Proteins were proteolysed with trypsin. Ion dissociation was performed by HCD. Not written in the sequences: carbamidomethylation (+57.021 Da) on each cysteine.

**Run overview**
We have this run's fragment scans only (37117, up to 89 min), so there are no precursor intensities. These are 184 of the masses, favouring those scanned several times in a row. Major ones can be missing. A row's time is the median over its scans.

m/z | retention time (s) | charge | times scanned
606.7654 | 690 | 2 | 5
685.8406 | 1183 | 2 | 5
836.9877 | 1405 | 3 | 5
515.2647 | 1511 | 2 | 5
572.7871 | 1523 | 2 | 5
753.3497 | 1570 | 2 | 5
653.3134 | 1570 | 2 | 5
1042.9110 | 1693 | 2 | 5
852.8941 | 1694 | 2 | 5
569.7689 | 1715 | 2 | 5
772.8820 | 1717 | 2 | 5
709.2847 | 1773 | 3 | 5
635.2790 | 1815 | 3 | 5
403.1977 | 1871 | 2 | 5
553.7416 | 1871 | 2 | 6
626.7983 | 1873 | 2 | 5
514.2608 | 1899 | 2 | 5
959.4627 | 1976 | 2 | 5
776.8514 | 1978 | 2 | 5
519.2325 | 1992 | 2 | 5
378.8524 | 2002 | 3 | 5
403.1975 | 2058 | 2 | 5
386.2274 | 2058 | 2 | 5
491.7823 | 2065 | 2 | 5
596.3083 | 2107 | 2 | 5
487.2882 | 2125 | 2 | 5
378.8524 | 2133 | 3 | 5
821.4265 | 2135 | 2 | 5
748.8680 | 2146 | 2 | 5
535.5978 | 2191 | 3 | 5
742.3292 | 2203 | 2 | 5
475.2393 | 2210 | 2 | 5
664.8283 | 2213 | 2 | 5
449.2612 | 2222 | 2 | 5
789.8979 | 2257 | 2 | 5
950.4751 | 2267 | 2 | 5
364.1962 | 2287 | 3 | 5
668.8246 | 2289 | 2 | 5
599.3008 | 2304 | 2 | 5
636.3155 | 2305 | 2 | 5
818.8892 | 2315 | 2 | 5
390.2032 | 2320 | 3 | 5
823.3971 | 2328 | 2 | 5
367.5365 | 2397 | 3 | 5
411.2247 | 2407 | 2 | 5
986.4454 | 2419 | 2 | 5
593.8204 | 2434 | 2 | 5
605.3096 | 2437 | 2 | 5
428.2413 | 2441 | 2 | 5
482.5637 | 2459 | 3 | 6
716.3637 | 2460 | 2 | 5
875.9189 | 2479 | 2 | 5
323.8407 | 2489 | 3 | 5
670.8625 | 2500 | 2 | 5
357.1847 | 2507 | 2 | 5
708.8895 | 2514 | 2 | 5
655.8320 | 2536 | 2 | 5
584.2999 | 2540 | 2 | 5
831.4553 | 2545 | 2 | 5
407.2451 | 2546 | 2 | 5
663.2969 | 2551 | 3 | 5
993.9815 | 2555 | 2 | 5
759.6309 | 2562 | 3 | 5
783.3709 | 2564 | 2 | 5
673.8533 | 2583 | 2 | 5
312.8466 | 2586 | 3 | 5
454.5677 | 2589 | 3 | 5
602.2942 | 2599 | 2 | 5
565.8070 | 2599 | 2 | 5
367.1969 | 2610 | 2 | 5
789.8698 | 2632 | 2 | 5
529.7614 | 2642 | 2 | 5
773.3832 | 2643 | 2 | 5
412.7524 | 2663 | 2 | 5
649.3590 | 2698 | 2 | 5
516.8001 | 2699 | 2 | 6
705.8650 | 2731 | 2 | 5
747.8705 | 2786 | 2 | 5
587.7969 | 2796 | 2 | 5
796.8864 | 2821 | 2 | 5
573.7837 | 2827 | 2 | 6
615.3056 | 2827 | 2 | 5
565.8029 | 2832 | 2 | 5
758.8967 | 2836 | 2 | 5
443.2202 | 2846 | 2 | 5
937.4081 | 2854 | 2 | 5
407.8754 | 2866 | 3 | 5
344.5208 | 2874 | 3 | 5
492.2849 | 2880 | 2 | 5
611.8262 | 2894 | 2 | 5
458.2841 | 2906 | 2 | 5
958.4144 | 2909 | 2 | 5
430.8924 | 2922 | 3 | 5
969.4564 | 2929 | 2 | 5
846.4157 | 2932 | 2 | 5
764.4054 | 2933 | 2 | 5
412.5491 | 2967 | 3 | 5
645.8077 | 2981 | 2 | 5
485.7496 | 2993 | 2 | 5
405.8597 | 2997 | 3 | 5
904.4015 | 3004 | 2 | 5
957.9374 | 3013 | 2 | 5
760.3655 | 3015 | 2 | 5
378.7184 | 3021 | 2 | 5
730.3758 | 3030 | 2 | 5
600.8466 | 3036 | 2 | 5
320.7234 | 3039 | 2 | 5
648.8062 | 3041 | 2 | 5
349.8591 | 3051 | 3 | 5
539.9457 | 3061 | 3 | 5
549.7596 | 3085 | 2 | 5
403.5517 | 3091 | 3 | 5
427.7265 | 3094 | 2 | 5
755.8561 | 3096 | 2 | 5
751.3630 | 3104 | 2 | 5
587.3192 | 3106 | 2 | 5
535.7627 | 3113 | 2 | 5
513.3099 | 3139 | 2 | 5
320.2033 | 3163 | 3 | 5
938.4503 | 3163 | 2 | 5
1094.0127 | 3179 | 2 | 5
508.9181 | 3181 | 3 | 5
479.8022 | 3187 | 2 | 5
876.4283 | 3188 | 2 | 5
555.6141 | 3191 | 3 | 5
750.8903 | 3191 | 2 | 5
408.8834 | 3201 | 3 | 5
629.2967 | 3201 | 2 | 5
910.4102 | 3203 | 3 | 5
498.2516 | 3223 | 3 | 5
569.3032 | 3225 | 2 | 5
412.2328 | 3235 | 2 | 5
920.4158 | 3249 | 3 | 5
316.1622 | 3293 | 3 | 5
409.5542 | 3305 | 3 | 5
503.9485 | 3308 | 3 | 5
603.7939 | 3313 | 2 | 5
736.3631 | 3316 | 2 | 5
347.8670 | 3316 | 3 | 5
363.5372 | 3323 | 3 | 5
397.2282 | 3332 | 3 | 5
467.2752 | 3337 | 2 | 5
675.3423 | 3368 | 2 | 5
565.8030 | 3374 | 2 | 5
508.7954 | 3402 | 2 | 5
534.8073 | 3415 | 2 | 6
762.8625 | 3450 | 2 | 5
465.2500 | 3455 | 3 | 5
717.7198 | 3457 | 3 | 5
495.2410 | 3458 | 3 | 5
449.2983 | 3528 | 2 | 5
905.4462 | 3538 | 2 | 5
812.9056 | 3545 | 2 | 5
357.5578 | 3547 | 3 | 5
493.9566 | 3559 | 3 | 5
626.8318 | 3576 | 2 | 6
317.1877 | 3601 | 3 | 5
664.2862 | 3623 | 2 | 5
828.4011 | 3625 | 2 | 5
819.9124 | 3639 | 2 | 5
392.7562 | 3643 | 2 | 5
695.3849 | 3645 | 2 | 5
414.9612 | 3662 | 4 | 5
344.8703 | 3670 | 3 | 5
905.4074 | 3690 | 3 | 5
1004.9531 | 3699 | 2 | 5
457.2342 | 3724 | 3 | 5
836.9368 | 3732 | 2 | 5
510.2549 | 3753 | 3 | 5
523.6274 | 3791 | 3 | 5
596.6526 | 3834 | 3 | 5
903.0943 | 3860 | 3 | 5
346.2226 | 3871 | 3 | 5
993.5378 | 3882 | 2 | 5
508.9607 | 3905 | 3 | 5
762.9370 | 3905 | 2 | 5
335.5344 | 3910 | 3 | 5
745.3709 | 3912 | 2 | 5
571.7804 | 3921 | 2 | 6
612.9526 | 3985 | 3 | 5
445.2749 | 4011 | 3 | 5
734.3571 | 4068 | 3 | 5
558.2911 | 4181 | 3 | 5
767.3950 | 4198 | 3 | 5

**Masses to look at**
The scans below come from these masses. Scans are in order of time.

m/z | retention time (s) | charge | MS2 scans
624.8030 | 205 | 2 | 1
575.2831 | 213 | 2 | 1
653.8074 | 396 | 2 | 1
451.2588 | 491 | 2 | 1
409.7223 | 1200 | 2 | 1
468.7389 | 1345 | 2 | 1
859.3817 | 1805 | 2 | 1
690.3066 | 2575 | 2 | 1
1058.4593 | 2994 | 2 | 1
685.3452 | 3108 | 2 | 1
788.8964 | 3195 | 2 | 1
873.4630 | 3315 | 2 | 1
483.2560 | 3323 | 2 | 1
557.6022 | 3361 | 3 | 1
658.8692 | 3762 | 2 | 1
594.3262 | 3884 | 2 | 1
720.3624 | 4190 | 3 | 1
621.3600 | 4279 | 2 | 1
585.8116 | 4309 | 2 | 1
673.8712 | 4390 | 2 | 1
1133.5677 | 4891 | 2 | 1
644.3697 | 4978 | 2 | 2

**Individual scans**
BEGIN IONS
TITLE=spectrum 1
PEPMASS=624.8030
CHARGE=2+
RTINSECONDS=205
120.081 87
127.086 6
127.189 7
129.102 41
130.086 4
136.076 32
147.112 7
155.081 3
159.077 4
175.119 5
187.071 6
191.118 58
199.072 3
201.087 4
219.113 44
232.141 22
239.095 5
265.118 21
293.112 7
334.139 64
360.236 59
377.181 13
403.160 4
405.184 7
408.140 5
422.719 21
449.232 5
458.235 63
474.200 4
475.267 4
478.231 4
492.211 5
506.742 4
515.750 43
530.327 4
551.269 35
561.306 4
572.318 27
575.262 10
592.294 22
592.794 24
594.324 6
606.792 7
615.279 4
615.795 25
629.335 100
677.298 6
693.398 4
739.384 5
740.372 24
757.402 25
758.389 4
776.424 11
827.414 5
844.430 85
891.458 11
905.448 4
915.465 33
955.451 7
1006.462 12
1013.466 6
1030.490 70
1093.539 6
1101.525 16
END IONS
Assignments: imm F (120.081); internal-GP-CO (127.086); internal-GP (155.081); internal-AS (159.077); y1 (175.119); internal-AD (187.071); a2 (191.118); b2 (219.113); y2 (232.141); b3 (334.139); y3 (360.236); a4 (377.181); b4 (405.184); y8 2+ (422.719); y9-H2O 2+ (449.232); y9 2+ (458.235); b5-H2O (474.200); y4 (475.267); b5 (492.211); y10-H2O 2+ (506.742); y10 2+ (515.750); y11 2+ (551.269); y5 (572.318); precursor-H2O 2+ (615.795); y6 (629.335); b7 (677.298); y7-H2O (739.384); y7-NH3 (740.372); y7 (757.402); y8-NH3 (827.414); y8 (844.430); y9 (915.465); y10-NH3 (1013.466); y10 (1030.490); y11 (1101.525)
Sequence: FADASQGPDKGR
Estimated probability: 99%

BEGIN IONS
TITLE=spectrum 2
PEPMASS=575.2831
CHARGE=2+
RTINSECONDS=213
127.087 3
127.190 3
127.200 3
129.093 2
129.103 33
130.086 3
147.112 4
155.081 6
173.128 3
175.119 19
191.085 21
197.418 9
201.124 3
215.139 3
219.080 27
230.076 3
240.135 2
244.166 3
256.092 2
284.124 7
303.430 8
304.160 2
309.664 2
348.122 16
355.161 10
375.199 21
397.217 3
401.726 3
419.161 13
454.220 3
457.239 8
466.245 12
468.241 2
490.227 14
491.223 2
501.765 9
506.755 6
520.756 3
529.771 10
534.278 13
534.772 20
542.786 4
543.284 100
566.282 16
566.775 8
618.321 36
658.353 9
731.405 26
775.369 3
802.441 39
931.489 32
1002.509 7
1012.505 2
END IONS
Assignments: b2-CH4SO (155.081); y1 (175.119); a2 (191.085); b2 (219.080); b3-CH4SO (284.124); y2 (304.160); y5 2+ (309.664); b3 (348.122); b4-CH4SO (355.161); y3 (375.199); y7 2+ (401.726); b4 (419.161); y8-H2O 2+ (457.239); y8 2+ (466.245); y4 (490.227); y9 2+ (501.765); precursor-CH4SO 2+ (543.284); precursor-H2O 2+ (566.282); precursor-NH3 2+ (566.775); y5 (618.321); y6 (731.405); b7 (775.369); y7 (802.441); y8 (931.489); y9 (1002.509)
Sequence: M(+15.99)AEAIKDAER
Estimated probability: 99%

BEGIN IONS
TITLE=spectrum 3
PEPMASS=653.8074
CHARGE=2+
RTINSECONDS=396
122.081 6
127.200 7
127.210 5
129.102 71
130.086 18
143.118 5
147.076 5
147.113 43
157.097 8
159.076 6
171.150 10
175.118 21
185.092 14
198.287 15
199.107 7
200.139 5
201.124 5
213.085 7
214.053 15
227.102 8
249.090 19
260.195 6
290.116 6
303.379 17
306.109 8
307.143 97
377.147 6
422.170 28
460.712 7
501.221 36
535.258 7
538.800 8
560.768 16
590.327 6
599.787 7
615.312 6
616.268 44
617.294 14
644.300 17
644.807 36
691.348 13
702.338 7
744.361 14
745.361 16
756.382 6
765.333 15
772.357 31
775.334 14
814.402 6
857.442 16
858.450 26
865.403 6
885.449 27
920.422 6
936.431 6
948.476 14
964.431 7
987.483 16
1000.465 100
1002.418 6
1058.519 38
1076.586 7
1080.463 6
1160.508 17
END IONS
Assignments: y1-H2O (129.102); y1-NH3 (130.086); y1 (147.113); internal-GV (157.097); a2 (159.076); y2-NH3 (290.116); y2 (307.143); y3 (422.170); y4 (535.258); y10 2+ (560.768); b6 (616.268); y5-NH3 (617.294); precursor-H2O 2+ (644.807); y6 (691.348); a8 (744.361); b8 (772.357); a9 (857.442); b9 (885.449); y9 (964.431); b10 (1000.465); b11 (1160.508)
Sequence: ADRTGDGVIDCK
Estimated probability: 99%

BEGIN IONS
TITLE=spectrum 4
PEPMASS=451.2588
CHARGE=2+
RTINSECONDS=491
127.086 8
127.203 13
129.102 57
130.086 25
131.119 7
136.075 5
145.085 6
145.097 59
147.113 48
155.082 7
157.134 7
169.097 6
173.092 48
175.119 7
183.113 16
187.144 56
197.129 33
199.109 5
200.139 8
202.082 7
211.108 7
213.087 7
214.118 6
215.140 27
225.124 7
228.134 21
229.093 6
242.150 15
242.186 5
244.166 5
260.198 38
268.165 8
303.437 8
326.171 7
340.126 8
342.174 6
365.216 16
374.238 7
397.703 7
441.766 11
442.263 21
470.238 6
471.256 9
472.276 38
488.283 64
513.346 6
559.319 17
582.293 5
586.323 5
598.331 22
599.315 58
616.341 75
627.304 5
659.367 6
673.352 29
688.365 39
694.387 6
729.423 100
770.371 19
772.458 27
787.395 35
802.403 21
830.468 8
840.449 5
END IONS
Assignments: y1-H2O (129.102); y1-NH3 (130.086); a2 (145.097); y1 (147.113); b2-H2O (155.082); b2 (173.092); internal-TL-CO (187.144); internal-TL-H2O (197.129); internal-NL-CO (200.139); internal-TL (215.140); internal-NL (228.134); internal-NN (229.093); internal-LQ (242.150); y2-H2O (242.186); y2 (260.198); b3-H2O (268.165); internal-NNL (342.174); y6 2+ (365.216); y3 (374.238); internal-LQNN (470.238); y4-NH3 (471.256); y4 (488.283); y5-NH3 (599.315); y5 (616.341); y6 (729.423); y7 (830.468)
Sequence: ATLQNNLK
Estimated probability: 99%

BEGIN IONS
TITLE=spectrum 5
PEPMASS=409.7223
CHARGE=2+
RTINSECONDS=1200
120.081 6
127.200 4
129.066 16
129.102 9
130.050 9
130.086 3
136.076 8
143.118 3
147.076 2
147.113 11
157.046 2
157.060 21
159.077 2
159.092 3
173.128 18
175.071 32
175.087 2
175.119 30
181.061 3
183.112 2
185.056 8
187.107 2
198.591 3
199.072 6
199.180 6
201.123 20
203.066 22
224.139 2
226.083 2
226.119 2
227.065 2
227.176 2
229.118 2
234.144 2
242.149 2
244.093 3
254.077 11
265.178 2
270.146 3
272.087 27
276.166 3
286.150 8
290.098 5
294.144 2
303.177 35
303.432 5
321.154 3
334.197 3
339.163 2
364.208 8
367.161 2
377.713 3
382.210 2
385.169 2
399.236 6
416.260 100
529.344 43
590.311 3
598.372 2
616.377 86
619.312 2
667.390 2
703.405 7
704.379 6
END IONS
Assignments: internal-SI-CO (173.128); a2 (175.071); y1 (175.119); internal-SI-H2O (183.112); b2-H2O (185.056); internal-IL-CO (199.180); internal-SI (201.123); b2 (203.066); internal-IL (227.176); internal-LQ (242.149); y4 2+ (265.178); b3-H2O (272.087); y2-NH3 (286.150); b3 (290.098); y2 (303.177); b4-H2O (385.169); y3-NH3 (399.236); y3 (416.260); y4 (529.344); y5 (616.377); y6 (703.405)
Sequence: DSSILQR
Estimated probability: 35%
Other possibilities: DSSIIQR (confidence 30%); DSSLLQR (confidence 30%)
The sequence fits with Ile and with Leu.

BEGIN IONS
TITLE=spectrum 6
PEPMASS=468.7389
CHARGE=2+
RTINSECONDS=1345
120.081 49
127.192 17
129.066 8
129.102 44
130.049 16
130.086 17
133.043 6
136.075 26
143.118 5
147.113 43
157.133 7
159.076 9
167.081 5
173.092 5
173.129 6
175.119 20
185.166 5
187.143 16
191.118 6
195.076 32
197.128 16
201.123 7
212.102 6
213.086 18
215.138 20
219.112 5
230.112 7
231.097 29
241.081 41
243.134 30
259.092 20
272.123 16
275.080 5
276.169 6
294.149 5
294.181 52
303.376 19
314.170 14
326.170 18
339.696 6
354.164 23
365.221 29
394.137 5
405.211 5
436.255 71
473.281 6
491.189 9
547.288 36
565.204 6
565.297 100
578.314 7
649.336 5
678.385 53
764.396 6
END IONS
Assignments: imm F (120.081); y1-H2O (129.102); y1-NH3 (130.086); y1 (147.113); internal-AF-CO (191.118); internal-EI-CO (215.138); internal-AF (219.112); a2 (231.097); b2-H2O (241.081); internal-EI (243.134); b2 (259.092); internal-EAA (272.123); y2-H2O (276.169); y2 (294.181); internal-IEA (314.170); y6 2+ (339.696); b3-H2O (354.164); y3 (365.221); y4 (436.255); y5-H2O (547.288); y5 (565.297); y6 (678.385)
Sequence: EEIEAAFK
Estimated probability: 98%

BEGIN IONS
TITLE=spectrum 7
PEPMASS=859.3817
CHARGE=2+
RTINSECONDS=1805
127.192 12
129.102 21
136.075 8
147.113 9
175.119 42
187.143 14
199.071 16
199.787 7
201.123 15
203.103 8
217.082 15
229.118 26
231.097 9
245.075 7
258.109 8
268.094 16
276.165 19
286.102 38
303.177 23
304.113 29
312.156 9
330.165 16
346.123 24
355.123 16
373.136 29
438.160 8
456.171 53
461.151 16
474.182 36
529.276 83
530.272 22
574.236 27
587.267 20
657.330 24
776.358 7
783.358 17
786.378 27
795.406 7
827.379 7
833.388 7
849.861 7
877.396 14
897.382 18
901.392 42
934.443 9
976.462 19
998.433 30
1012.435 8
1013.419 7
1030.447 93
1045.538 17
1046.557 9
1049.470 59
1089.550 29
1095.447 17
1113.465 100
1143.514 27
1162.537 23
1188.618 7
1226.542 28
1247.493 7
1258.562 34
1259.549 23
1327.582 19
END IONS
Assignments: y1 (175.119); a2 (201.123); b2 (229.118); y2 (303.177); b3-H2O (312.156); b3 (330.165); internal-DTE (346.123); internal-DEQ-H2O (355.123); internal-DEQ (373.136); internal-DTED (461.151); y4 (529.276); b5 (574.236); y5 (657.330); y6 (786.378); precursor-H2O 2+ (849.861); y7 (901.392); y8-H2O (1012.435); y8-NH3 (1013.419); y8 (1030.447); y9 (1143.514); y10 (1258.562)
Sequence: IDTEDIEDEQPEQR with an M+1 precursor
Estimated probability: 99%

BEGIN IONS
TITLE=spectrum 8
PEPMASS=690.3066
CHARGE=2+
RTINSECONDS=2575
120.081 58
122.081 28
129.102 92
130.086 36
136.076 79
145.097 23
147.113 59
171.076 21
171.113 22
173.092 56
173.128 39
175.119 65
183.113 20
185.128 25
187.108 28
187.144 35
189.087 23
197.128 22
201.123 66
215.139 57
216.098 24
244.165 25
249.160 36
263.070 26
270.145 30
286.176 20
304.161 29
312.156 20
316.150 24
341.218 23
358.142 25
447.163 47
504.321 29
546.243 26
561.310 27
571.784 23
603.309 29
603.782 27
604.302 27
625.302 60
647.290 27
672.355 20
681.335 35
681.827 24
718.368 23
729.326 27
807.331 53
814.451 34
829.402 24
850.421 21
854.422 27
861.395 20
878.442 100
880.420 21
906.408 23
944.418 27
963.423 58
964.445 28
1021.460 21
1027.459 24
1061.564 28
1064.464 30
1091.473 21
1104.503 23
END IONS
Assignments: a2 (173.128); y1 (175.119); b2-H2O (183.113); b2 (201.123); b3 (316.150); y4 (546.243); y5 (647.290); y6-NH3 (729.326); y7 (861.395)
Sequence: SIDMADVTPNCR with an M+1 precursor
Estimated probability: 99%

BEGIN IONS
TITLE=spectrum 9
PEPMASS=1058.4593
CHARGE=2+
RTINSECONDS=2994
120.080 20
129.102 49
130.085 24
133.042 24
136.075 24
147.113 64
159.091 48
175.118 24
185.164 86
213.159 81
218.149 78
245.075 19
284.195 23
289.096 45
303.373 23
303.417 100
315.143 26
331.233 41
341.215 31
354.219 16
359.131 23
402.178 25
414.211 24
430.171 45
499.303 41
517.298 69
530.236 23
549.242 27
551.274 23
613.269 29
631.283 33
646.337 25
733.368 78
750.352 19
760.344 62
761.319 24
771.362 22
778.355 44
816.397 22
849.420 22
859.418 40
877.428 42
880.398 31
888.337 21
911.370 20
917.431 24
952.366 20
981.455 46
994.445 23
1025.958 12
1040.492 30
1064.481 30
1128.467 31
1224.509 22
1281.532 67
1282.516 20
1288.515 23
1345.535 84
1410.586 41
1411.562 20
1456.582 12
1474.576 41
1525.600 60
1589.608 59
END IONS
Assignments: y1-H2O (129.102); y1-NH3 (130.085); imm C(cam) (133.042); y1 (147.113); imm W (159.091); a2 (185.164); b2 (213.159); y2 (218.149); internal-DE (245.075); b3 (284.195); internal-AGW (315.143); y3 (331.233); b4 (341.215); internal-GWD (359.131); internal-AGWD (430.171); y5 (517.298); y6 (646.337); y7 (733.368); b7 (771.362); y8 (880.398); y15 2+ (888.337); y17 2+ (952.366); y9 (981.455); y10-CH4SO (1064.481); y11-CH4SO (1224.509); y12-CH4SO (1281.532); y11 (1288.515); y12 (1345.535); y13-CH4SO (1410.586); y13-H2O (1456.582); y13 (1474.576); y14-CH4SO (1525.600); y14 (1589.608)
Sequence: VIAGWDEGCM(+15.99)TM(+15.99)SEGEIAK
Estimated probability: 99%

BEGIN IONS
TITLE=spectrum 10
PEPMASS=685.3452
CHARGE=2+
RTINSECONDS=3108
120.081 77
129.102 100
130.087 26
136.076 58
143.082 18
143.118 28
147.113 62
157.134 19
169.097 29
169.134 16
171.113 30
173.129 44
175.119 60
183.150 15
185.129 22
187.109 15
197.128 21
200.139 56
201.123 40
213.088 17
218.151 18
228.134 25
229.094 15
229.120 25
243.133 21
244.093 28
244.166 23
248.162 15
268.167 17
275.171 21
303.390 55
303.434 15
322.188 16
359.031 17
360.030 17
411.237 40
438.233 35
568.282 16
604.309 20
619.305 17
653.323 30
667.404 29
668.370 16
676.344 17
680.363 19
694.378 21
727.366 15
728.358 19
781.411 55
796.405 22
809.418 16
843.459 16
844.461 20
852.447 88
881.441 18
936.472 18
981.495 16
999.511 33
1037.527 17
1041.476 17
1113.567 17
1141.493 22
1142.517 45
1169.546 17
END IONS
Assignments: imm F (120.081); y1-H2O (129.102); y1-NH3 (130.087); imm Y (136.076); b2 (143.082); y1 (147.113); y2-H2O (200.139); y2-NH3 (201.123); y2 (218.151); y3 (275.171); y4 (438.233); precursor-H2O 2+ (676.344); y6 (680.363); y7 (781.411); y8 (852.447); y9-H2O (981.495); y9 (999.511); y10 (1113.567)
Sequence: AANNFATEIYGAK
Estimated probability: 99%

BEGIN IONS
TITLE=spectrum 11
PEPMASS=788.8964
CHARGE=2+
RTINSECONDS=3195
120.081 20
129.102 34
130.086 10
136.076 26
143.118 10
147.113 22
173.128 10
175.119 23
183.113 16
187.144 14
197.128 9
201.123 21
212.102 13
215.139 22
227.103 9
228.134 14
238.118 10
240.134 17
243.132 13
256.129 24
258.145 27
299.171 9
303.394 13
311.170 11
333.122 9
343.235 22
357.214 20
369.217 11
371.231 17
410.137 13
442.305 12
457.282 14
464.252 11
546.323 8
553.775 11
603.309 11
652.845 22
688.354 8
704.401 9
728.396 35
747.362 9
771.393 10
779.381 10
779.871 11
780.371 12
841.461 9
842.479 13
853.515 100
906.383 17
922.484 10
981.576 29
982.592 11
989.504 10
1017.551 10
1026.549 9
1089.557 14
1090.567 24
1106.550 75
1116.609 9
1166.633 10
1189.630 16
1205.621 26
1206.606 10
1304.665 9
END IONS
Assignments: imm F (120.081); y1-H2O (129.102); y1-NH3 (130.086); y1 (147.113); internal-M(+15.99)GQ (333.122); b3 (410.137); y5 (546.323); precursor-H2O 2+ (779.381); precursor-NH3 2+ (779.871); precursor-NH3 2+ isotope (780.371); y8 (853.515); y10 (981.576)
Sequence: DFM(+15.99)GQGAPPISQALK with an M+1 precursor
Estimated probability: 85%

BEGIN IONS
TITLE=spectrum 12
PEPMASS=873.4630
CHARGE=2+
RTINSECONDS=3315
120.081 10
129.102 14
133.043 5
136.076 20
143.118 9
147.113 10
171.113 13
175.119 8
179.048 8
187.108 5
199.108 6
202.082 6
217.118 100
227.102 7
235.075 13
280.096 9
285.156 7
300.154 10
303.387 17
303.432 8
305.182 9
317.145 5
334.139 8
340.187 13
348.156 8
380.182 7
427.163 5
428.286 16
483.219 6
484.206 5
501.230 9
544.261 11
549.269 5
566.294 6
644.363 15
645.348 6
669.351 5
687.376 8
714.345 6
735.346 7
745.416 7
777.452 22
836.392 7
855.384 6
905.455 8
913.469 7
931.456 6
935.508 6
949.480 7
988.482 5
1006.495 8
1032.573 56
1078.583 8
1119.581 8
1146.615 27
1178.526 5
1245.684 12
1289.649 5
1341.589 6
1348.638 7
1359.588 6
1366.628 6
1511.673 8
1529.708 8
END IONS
Assignments: y1-H2O (129.102); imm Y (136.076); a2 (143.118); y1 (147.113); b2 (171.113); b3 (285.156); b5-H2O (483.219); b5-NH3 (484.206); b5 (501.230); b7 (714.345); y7 (777.452); y10 (1032.573); y11 (1146.615); y12 (1245.684)
Sequence: VANSEVNPGTPLSYAVK
Estimated probability: 90%

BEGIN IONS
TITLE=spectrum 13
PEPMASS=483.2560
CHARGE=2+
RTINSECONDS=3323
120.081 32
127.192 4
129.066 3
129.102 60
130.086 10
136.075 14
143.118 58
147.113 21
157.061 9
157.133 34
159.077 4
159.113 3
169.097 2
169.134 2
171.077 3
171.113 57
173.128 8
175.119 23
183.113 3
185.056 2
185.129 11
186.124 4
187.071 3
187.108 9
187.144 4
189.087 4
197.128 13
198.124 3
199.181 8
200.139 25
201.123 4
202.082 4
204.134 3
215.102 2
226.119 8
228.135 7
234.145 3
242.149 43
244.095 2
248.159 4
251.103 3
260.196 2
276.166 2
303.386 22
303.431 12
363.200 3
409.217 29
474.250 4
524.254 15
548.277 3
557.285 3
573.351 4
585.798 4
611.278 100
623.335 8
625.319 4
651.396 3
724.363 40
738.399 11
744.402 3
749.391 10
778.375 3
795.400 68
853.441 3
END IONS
Assignments: imm F (120.081); a2 (143.118); internal-LA-CO (157.133); b2 (171.113); internal-IS-CO (173.128); y1 (175.119); internal-IS-H2O (183.113); internal-LA (185.129); internal-IS (201.123); b3 (242.149); y3 (409.217); precursor-H2O 2+ (474.250); y5 (611.278); y6 (724.363); y7-NH3 (778.375); y7 (795.400)
Sequence: GLAISDFSR
Estimated probability: 99%

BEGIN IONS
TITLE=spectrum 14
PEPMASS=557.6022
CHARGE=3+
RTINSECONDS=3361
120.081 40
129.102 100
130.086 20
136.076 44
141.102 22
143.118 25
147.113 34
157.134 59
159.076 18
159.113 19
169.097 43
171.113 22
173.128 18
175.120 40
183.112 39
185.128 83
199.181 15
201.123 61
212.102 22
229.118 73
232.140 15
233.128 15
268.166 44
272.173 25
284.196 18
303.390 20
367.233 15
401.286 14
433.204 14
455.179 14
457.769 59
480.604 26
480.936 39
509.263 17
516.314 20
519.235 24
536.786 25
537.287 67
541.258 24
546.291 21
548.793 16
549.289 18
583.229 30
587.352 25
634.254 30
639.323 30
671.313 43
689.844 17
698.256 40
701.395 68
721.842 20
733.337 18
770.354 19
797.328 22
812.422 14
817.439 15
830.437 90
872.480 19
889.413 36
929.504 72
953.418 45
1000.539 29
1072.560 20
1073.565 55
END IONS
Assignments: imm Y (136.076); y1 (175.120); a2 (201.123); y3 2+ (212.102); b2 (229.118); y9-CH4SO 2+ (509.263); y4-CH4SO (519.235); y9 2+ (541.258); y4 (583.229); y11 2+ (671.313); y12-CH4SO 2+ (689.844); y5 (698.256); y12 2+ (721.842); y13-H2O 2+ (770.354); y6 (797.328); y8-CH4SO (889.413); y8 (953.418)
Sequence: LDTPYKGVVDCTM(+15.99)R
Estimated probability: 99%

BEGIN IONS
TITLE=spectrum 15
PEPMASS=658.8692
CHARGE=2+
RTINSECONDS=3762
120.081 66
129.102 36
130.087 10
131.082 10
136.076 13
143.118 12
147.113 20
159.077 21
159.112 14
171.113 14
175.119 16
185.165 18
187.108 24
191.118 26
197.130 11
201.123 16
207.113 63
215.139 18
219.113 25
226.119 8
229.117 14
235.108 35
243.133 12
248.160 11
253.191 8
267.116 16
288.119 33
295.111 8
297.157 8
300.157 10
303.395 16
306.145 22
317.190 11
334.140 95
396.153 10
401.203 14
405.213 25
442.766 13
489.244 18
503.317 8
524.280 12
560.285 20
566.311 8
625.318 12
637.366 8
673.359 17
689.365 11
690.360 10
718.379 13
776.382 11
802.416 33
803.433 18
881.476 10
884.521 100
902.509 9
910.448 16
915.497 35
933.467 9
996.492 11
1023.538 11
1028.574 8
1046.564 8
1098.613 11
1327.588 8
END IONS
Assignments: imm F (120.081); y1-H2O (129.102); y1-NH3 (130.087); y1 (147.113); a2 (191.118); b2 (219.113); y2 (248.160); a3 (306.145); b3 (334.140); y9 2+ (442.766); y5 (503.317); internal-PNGIAA (524.280); y9 (884.521); y11 (1098.613)
Sequence: FADVPNGIAAITK
Estimated probability: 50%
Other possibilities: FADVPNGLAAITK (confidence 25%)
The sequence fits with Ile and with Leu.

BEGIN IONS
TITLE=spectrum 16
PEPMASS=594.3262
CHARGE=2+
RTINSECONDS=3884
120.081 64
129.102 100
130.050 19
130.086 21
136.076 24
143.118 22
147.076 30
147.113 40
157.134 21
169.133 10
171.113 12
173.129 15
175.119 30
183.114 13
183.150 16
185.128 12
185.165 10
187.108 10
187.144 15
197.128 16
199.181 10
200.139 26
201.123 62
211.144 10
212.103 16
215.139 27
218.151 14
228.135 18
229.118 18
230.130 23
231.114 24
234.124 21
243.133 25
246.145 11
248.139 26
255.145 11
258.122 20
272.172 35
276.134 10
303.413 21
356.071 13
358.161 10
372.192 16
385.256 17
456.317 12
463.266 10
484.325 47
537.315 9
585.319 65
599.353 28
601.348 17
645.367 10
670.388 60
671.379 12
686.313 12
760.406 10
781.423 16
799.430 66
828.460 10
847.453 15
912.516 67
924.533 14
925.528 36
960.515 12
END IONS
Assignments: imm F (120.081); y1 (175.119); a2 (248.139); y2-NH3 (255.145); b2-H2O (258.122); y2 (272.172); b2 (276.134); b3-NH3 (372.192); y3 (385.256); y4 (484.325); precursor-H2O 2+ (585.319); y5 (599.353); y6 (670.388); b6-H2O (686.313); y7-H2O (781.423); y7 (799.430); y8 (912.516)
Sequence: QFLEADVLPR
Estimated probability: 99%

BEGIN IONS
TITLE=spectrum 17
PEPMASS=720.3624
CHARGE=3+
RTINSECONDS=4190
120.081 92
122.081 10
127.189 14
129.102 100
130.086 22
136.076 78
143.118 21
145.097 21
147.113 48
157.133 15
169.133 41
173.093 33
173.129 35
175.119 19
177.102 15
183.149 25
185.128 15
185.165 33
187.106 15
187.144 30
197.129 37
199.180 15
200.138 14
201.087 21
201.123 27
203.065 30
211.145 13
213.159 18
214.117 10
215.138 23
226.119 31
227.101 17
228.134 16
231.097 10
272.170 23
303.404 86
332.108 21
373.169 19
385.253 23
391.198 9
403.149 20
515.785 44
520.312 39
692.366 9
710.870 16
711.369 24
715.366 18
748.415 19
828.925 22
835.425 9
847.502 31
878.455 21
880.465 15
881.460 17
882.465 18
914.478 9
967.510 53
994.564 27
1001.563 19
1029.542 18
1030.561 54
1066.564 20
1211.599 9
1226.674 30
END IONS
Assignments: imm F (120.081); y1 (175.119); b2 (203.065); y2 (272.170); b3 (332.108); y3 (385.253); b4 (403.149); y12 2+ (715.366); y14 2+ (828.925); y15 2+ (878.455); y10 (1211.599)
Sequence: SDEAVNLAFHIM(+15.99)NTVDIPR with an M+1 precursor
Estimated probability: 98%

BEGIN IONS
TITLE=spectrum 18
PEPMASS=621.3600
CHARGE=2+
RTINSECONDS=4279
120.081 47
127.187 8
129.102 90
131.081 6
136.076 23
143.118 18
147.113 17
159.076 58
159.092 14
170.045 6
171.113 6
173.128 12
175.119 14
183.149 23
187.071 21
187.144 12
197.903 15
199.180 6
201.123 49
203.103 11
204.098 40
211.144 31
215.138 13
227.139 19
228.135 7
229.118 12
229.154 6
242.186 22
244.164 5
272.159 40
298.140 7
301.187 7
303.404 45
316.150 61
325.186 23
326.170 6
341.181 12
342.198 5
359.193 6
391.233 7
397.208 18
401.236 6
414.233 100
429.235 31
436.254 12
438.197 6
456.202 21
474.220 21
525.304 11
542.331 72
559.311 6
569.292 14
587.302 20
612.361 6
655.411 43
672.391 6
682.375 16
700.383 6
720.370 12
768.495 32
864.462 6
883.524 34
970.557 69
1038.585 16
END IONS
Assignments: a2 (131.081); internal-GL-CO (143.118); b2 (159.076); internal-GL (171.113); internal-LS-CO (173.128); internal-PL-CO (183.149); y2-NH3 (187.071); internal-LS (201.123); y2 (204.098); internal-PL (211.144); internal-LN (228.135); internal-DL (229.118); internal-LK (242.186); a3 (244.164); b3 (272.159); internal-LSD-H2O (298.140); internal-LSD (316.150); internal-PLN (325.186); b4-H2O (341.181); b4 (359.193); y4-NH3 (397.208); y4 (414.233); internal-LSDL (429.235); b5-H2O (456.202); b5 (474.220); y5-NH3 (525.304); y5 (542.331); a6 (559.311); b6-H2O (569.292); b6 (587.302); precursor-H2O 2+ (612.361); y6 (655.411); a7 (672.391); b7-H2O (682.375); b7 (700.383); y7 (768.495); y8 (883.524); y9 (970.557)
Sequence: TGLSDLLKPLNA
Estimated probability: 99%

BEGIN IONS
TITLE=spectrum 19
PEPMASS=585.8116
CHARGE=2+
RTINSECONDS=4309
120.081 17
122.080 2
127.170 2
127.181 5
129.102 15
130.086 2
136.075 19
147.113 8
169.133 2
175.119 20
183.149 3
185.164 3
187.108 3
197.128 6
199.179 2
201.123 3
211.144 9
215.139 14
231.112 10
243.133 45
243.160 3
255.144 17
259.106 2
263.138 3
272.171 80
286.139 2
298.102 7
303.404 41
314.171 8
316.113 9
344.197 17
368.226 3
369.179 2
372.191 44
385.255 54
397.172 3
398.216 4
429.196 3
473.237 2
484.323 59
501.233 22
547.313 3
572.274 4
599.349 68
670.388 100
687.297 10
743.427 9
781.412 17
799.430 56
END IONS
Compared with scan 16, this peptide measures about 17.03 Da lighter. Shared peaks include scan 16's y1, y2, y3, y4, y5, y6 and y7. Moved by the same mass: that scan's b2 to 259.106.
Assignments: imm F (120.081); y1 (175.119); internal-LP-CO (183.149); internal-LP (211.144); internal-LE-CO (215.139); a2 (231.112); internal-LE (243.133); y2-NH3 (255.144); b2 (259.106); y2 (272.171); internal-ADV (286.139); internal-EAD-H2O (298.102); internal-LEA (314.171); internal-EAD (316.113); a3 (344.197); y3-NH3 (368.226); b3 (372.191); y3 (385.255); internal-LEAD (429.196); a4 (473.237); y4 (484.323); b4 (501.233); b5 (572.274); y5 (599.349); y6 (670.388); b6 (687.297); y7-H2O (781.412); y7 (799.430)
Sequence: (-17.03)-QFLEADVLPR
Estimated probability: 99%

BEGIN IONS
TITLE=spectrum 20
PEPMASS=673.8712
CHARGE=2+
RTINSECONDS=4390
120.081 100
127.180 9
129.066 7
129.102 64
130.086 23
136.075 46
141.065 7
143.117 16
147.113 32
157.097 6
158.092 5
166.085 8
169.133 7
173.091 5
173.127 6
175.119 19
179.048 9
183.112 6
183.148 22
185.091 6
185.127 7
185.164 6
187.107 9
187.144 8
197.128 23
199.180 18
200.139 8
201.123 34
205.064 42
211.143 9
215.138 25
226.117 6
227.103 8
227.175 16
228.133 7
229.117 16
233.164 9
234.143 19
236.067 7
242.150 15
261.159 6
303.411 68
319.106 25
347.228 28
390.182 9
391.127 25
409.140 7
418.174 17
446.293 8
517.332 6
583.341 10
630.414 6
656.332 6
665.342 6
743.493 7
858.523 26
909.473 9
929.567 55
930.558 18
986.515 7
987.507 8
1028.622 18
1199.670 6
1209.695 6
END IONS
Assignments: y1-H2O (129.102); y1-NH3 (130.086); b2-CH4SO (141.065); y1 (147.113); b2 (205.064); y2 (234.143); b3 (319.106); y3 (347.228); b4 (418.174); y4 (446.293); y5 (517.332); y6 (630.414); y7 (743.493); y8 (858.523); y9 (929.567); y10 (1028.622)
Sequence: M(+15.99)GNVADLLAVLSK
Estimated probability: 99%

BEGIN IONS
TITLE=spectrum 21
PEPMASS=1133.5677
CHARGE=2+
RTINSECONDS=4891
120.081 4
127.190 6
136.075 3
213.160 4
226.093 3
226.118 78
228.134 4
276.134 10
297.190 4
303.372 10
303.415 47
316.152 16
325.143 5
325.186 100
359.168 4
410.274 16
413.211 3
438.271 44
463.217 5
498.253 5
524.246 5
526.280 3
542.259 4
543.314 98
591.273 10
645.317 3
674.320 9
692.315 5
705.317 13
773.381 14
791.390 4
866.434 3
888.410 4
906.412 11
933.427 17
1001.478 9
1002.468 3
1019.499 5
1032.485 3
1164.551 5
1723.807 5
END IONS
Assignments: imm F (120.081); imm Y (136.075); b3 (316.152); internal-NIP (325.186); internal-GQNI (413.211); internal-IPQV (438.271); b4 (463.217); y5-NH3 (526.280); y5 (543.314); b5 (591.273); b6-H2O (674.320); b6 (692.315); b7-H2O (773.381); b7 (791.390); b8-H2O (888.410); b8 (906.412); b9-H2O (1001.478); b9-NH3 (1002.468); b9 (1019.499); b10-H2O (1164.551); b15 (1723.807)
Sequence: SDIFQTVDLYEGQNIPQVIS
Estimated probability: 90%

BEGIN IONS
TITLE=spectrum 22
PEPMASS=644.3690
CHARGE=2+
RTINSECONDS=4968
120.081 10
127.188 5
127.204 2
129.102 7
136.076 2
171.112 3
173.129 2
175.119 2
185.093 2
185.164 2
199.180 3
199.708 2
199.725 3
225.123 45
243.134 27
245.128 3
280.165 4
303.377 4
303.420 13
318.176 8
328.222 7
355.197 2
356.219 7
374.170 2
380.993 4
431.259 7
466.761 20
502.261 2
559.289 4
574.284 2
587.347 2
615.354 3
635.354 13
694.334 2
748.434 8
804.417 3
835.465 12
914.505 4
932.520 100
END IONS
Assignments: imm F (120.081); y1-H2O (129.102); internal-LG (171.112); internal-PS (185.093); b2-H2O (225.123); b2 (243.134); y4 (318.176); a3 (328.222); internal-PSLG (355.197); b3 (356.219); y5 (431.259); y10 2+ (466.761); y7 (635.354); y8 (748.434); y9 (835.465); y10-H2O (914.505); y10 (932.520)
Sequence: (+42.01)-SLIPSLGFIGGGK
Estimated probability: 99%

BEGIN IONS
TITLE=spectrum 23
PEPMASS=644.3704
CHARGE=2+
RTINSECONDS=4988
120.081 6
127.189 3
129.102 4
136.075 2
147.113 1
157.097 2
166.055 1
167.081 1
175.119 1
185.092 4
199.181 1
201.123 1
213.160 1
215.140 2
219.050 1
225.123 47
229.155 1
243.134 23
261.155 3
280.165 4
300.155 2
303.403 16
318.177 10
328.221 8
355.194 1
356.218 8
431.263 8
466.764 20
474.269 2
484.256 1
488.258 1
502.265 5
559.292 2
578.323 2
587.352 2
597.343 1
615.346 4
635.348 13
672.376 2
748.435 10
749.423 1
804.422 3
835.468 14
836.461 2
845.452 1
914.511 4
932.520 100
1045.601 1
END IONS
Same precursor as scan 22 and at about the same time. The peaks in common include scan 22's b3, y4, y5, y7, y8, y9, y10 and y10 2+.
Assignments: imm F (120.081); y1-H2O (129.102); y1 (147.113); internal-PS-CO (157.097); internal-PS-H2O (167.081); internal-PS (185.092); internal-SL (201.123); a2 (215.140); b2-H2O (225.123); b2 (243.134); y3 (261.155); y4 (318.177); a3 (328.221); internal-PSLG (355.194); b3 (356.218); y5 (431.263); y10 2+ (466.764); internal-PSLGF (502.265); internal-PSLGFI (615.346); y7 (635.348); y8 (748.435); y9 (835.468); y10-H2O (914.511); y10 (932.520); y11 (1045.601)
Sequence: (+42.01)-SLIPSLGFIGGGK
Estimated probability: 99%

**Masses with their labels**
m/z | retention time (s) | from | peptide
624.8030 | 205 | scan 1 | FADASQGPDKGR
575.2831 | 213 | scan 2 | M(+15.99)AEAIKDAER
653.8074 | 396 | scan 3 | ADRTGDGVIDCK
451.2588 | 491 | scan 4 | ATLQNNLK
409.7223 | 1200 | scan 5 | DSSILQR (I or L uncertain)
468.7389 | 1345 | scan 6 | EEIEAAFK
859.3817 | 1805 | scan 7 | IDTEDIEDEQPEQR with an M+1 precursor
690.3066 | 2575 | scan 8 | SIDMADVTPNCR with an M+1 precursor
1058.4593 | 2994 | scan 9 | VIAGWDEGCM(+15.99)TM(+15.99)SEGEIAK
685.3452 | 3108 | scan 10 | AANNFATEIYGAK
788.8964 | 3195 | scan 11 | DFM(+15.99)GQGAPPISQALK with an M+1 precursor
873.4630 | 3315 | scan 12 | VANSEVNPGTPLSYAVK
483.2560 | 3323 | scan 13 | GLAISDFSR
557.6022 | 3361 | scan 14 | LDTPYKGVVDCTM(+15.99)R
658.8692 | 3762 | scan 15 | FADVPNGIAAITK (uncertain)
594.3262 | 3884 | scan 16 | QFLEADVLPR
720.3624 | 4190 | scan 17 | SDEAVNLAFHIM(+15.99)NTVDIPR with an M+1 precursor
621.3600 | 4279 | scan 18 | TGLSDLLKPLNA
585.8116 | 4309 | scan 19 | (-17.03)-QFLEADVLPR
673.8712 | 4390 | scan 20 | M(+15.99)GNVADLLAVLSK
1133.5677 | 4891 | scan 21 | SDIFQTVDLYEGQNIPQVIS
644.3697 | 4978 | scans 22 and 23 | (+42.01)-SLIPSLGFIGGGK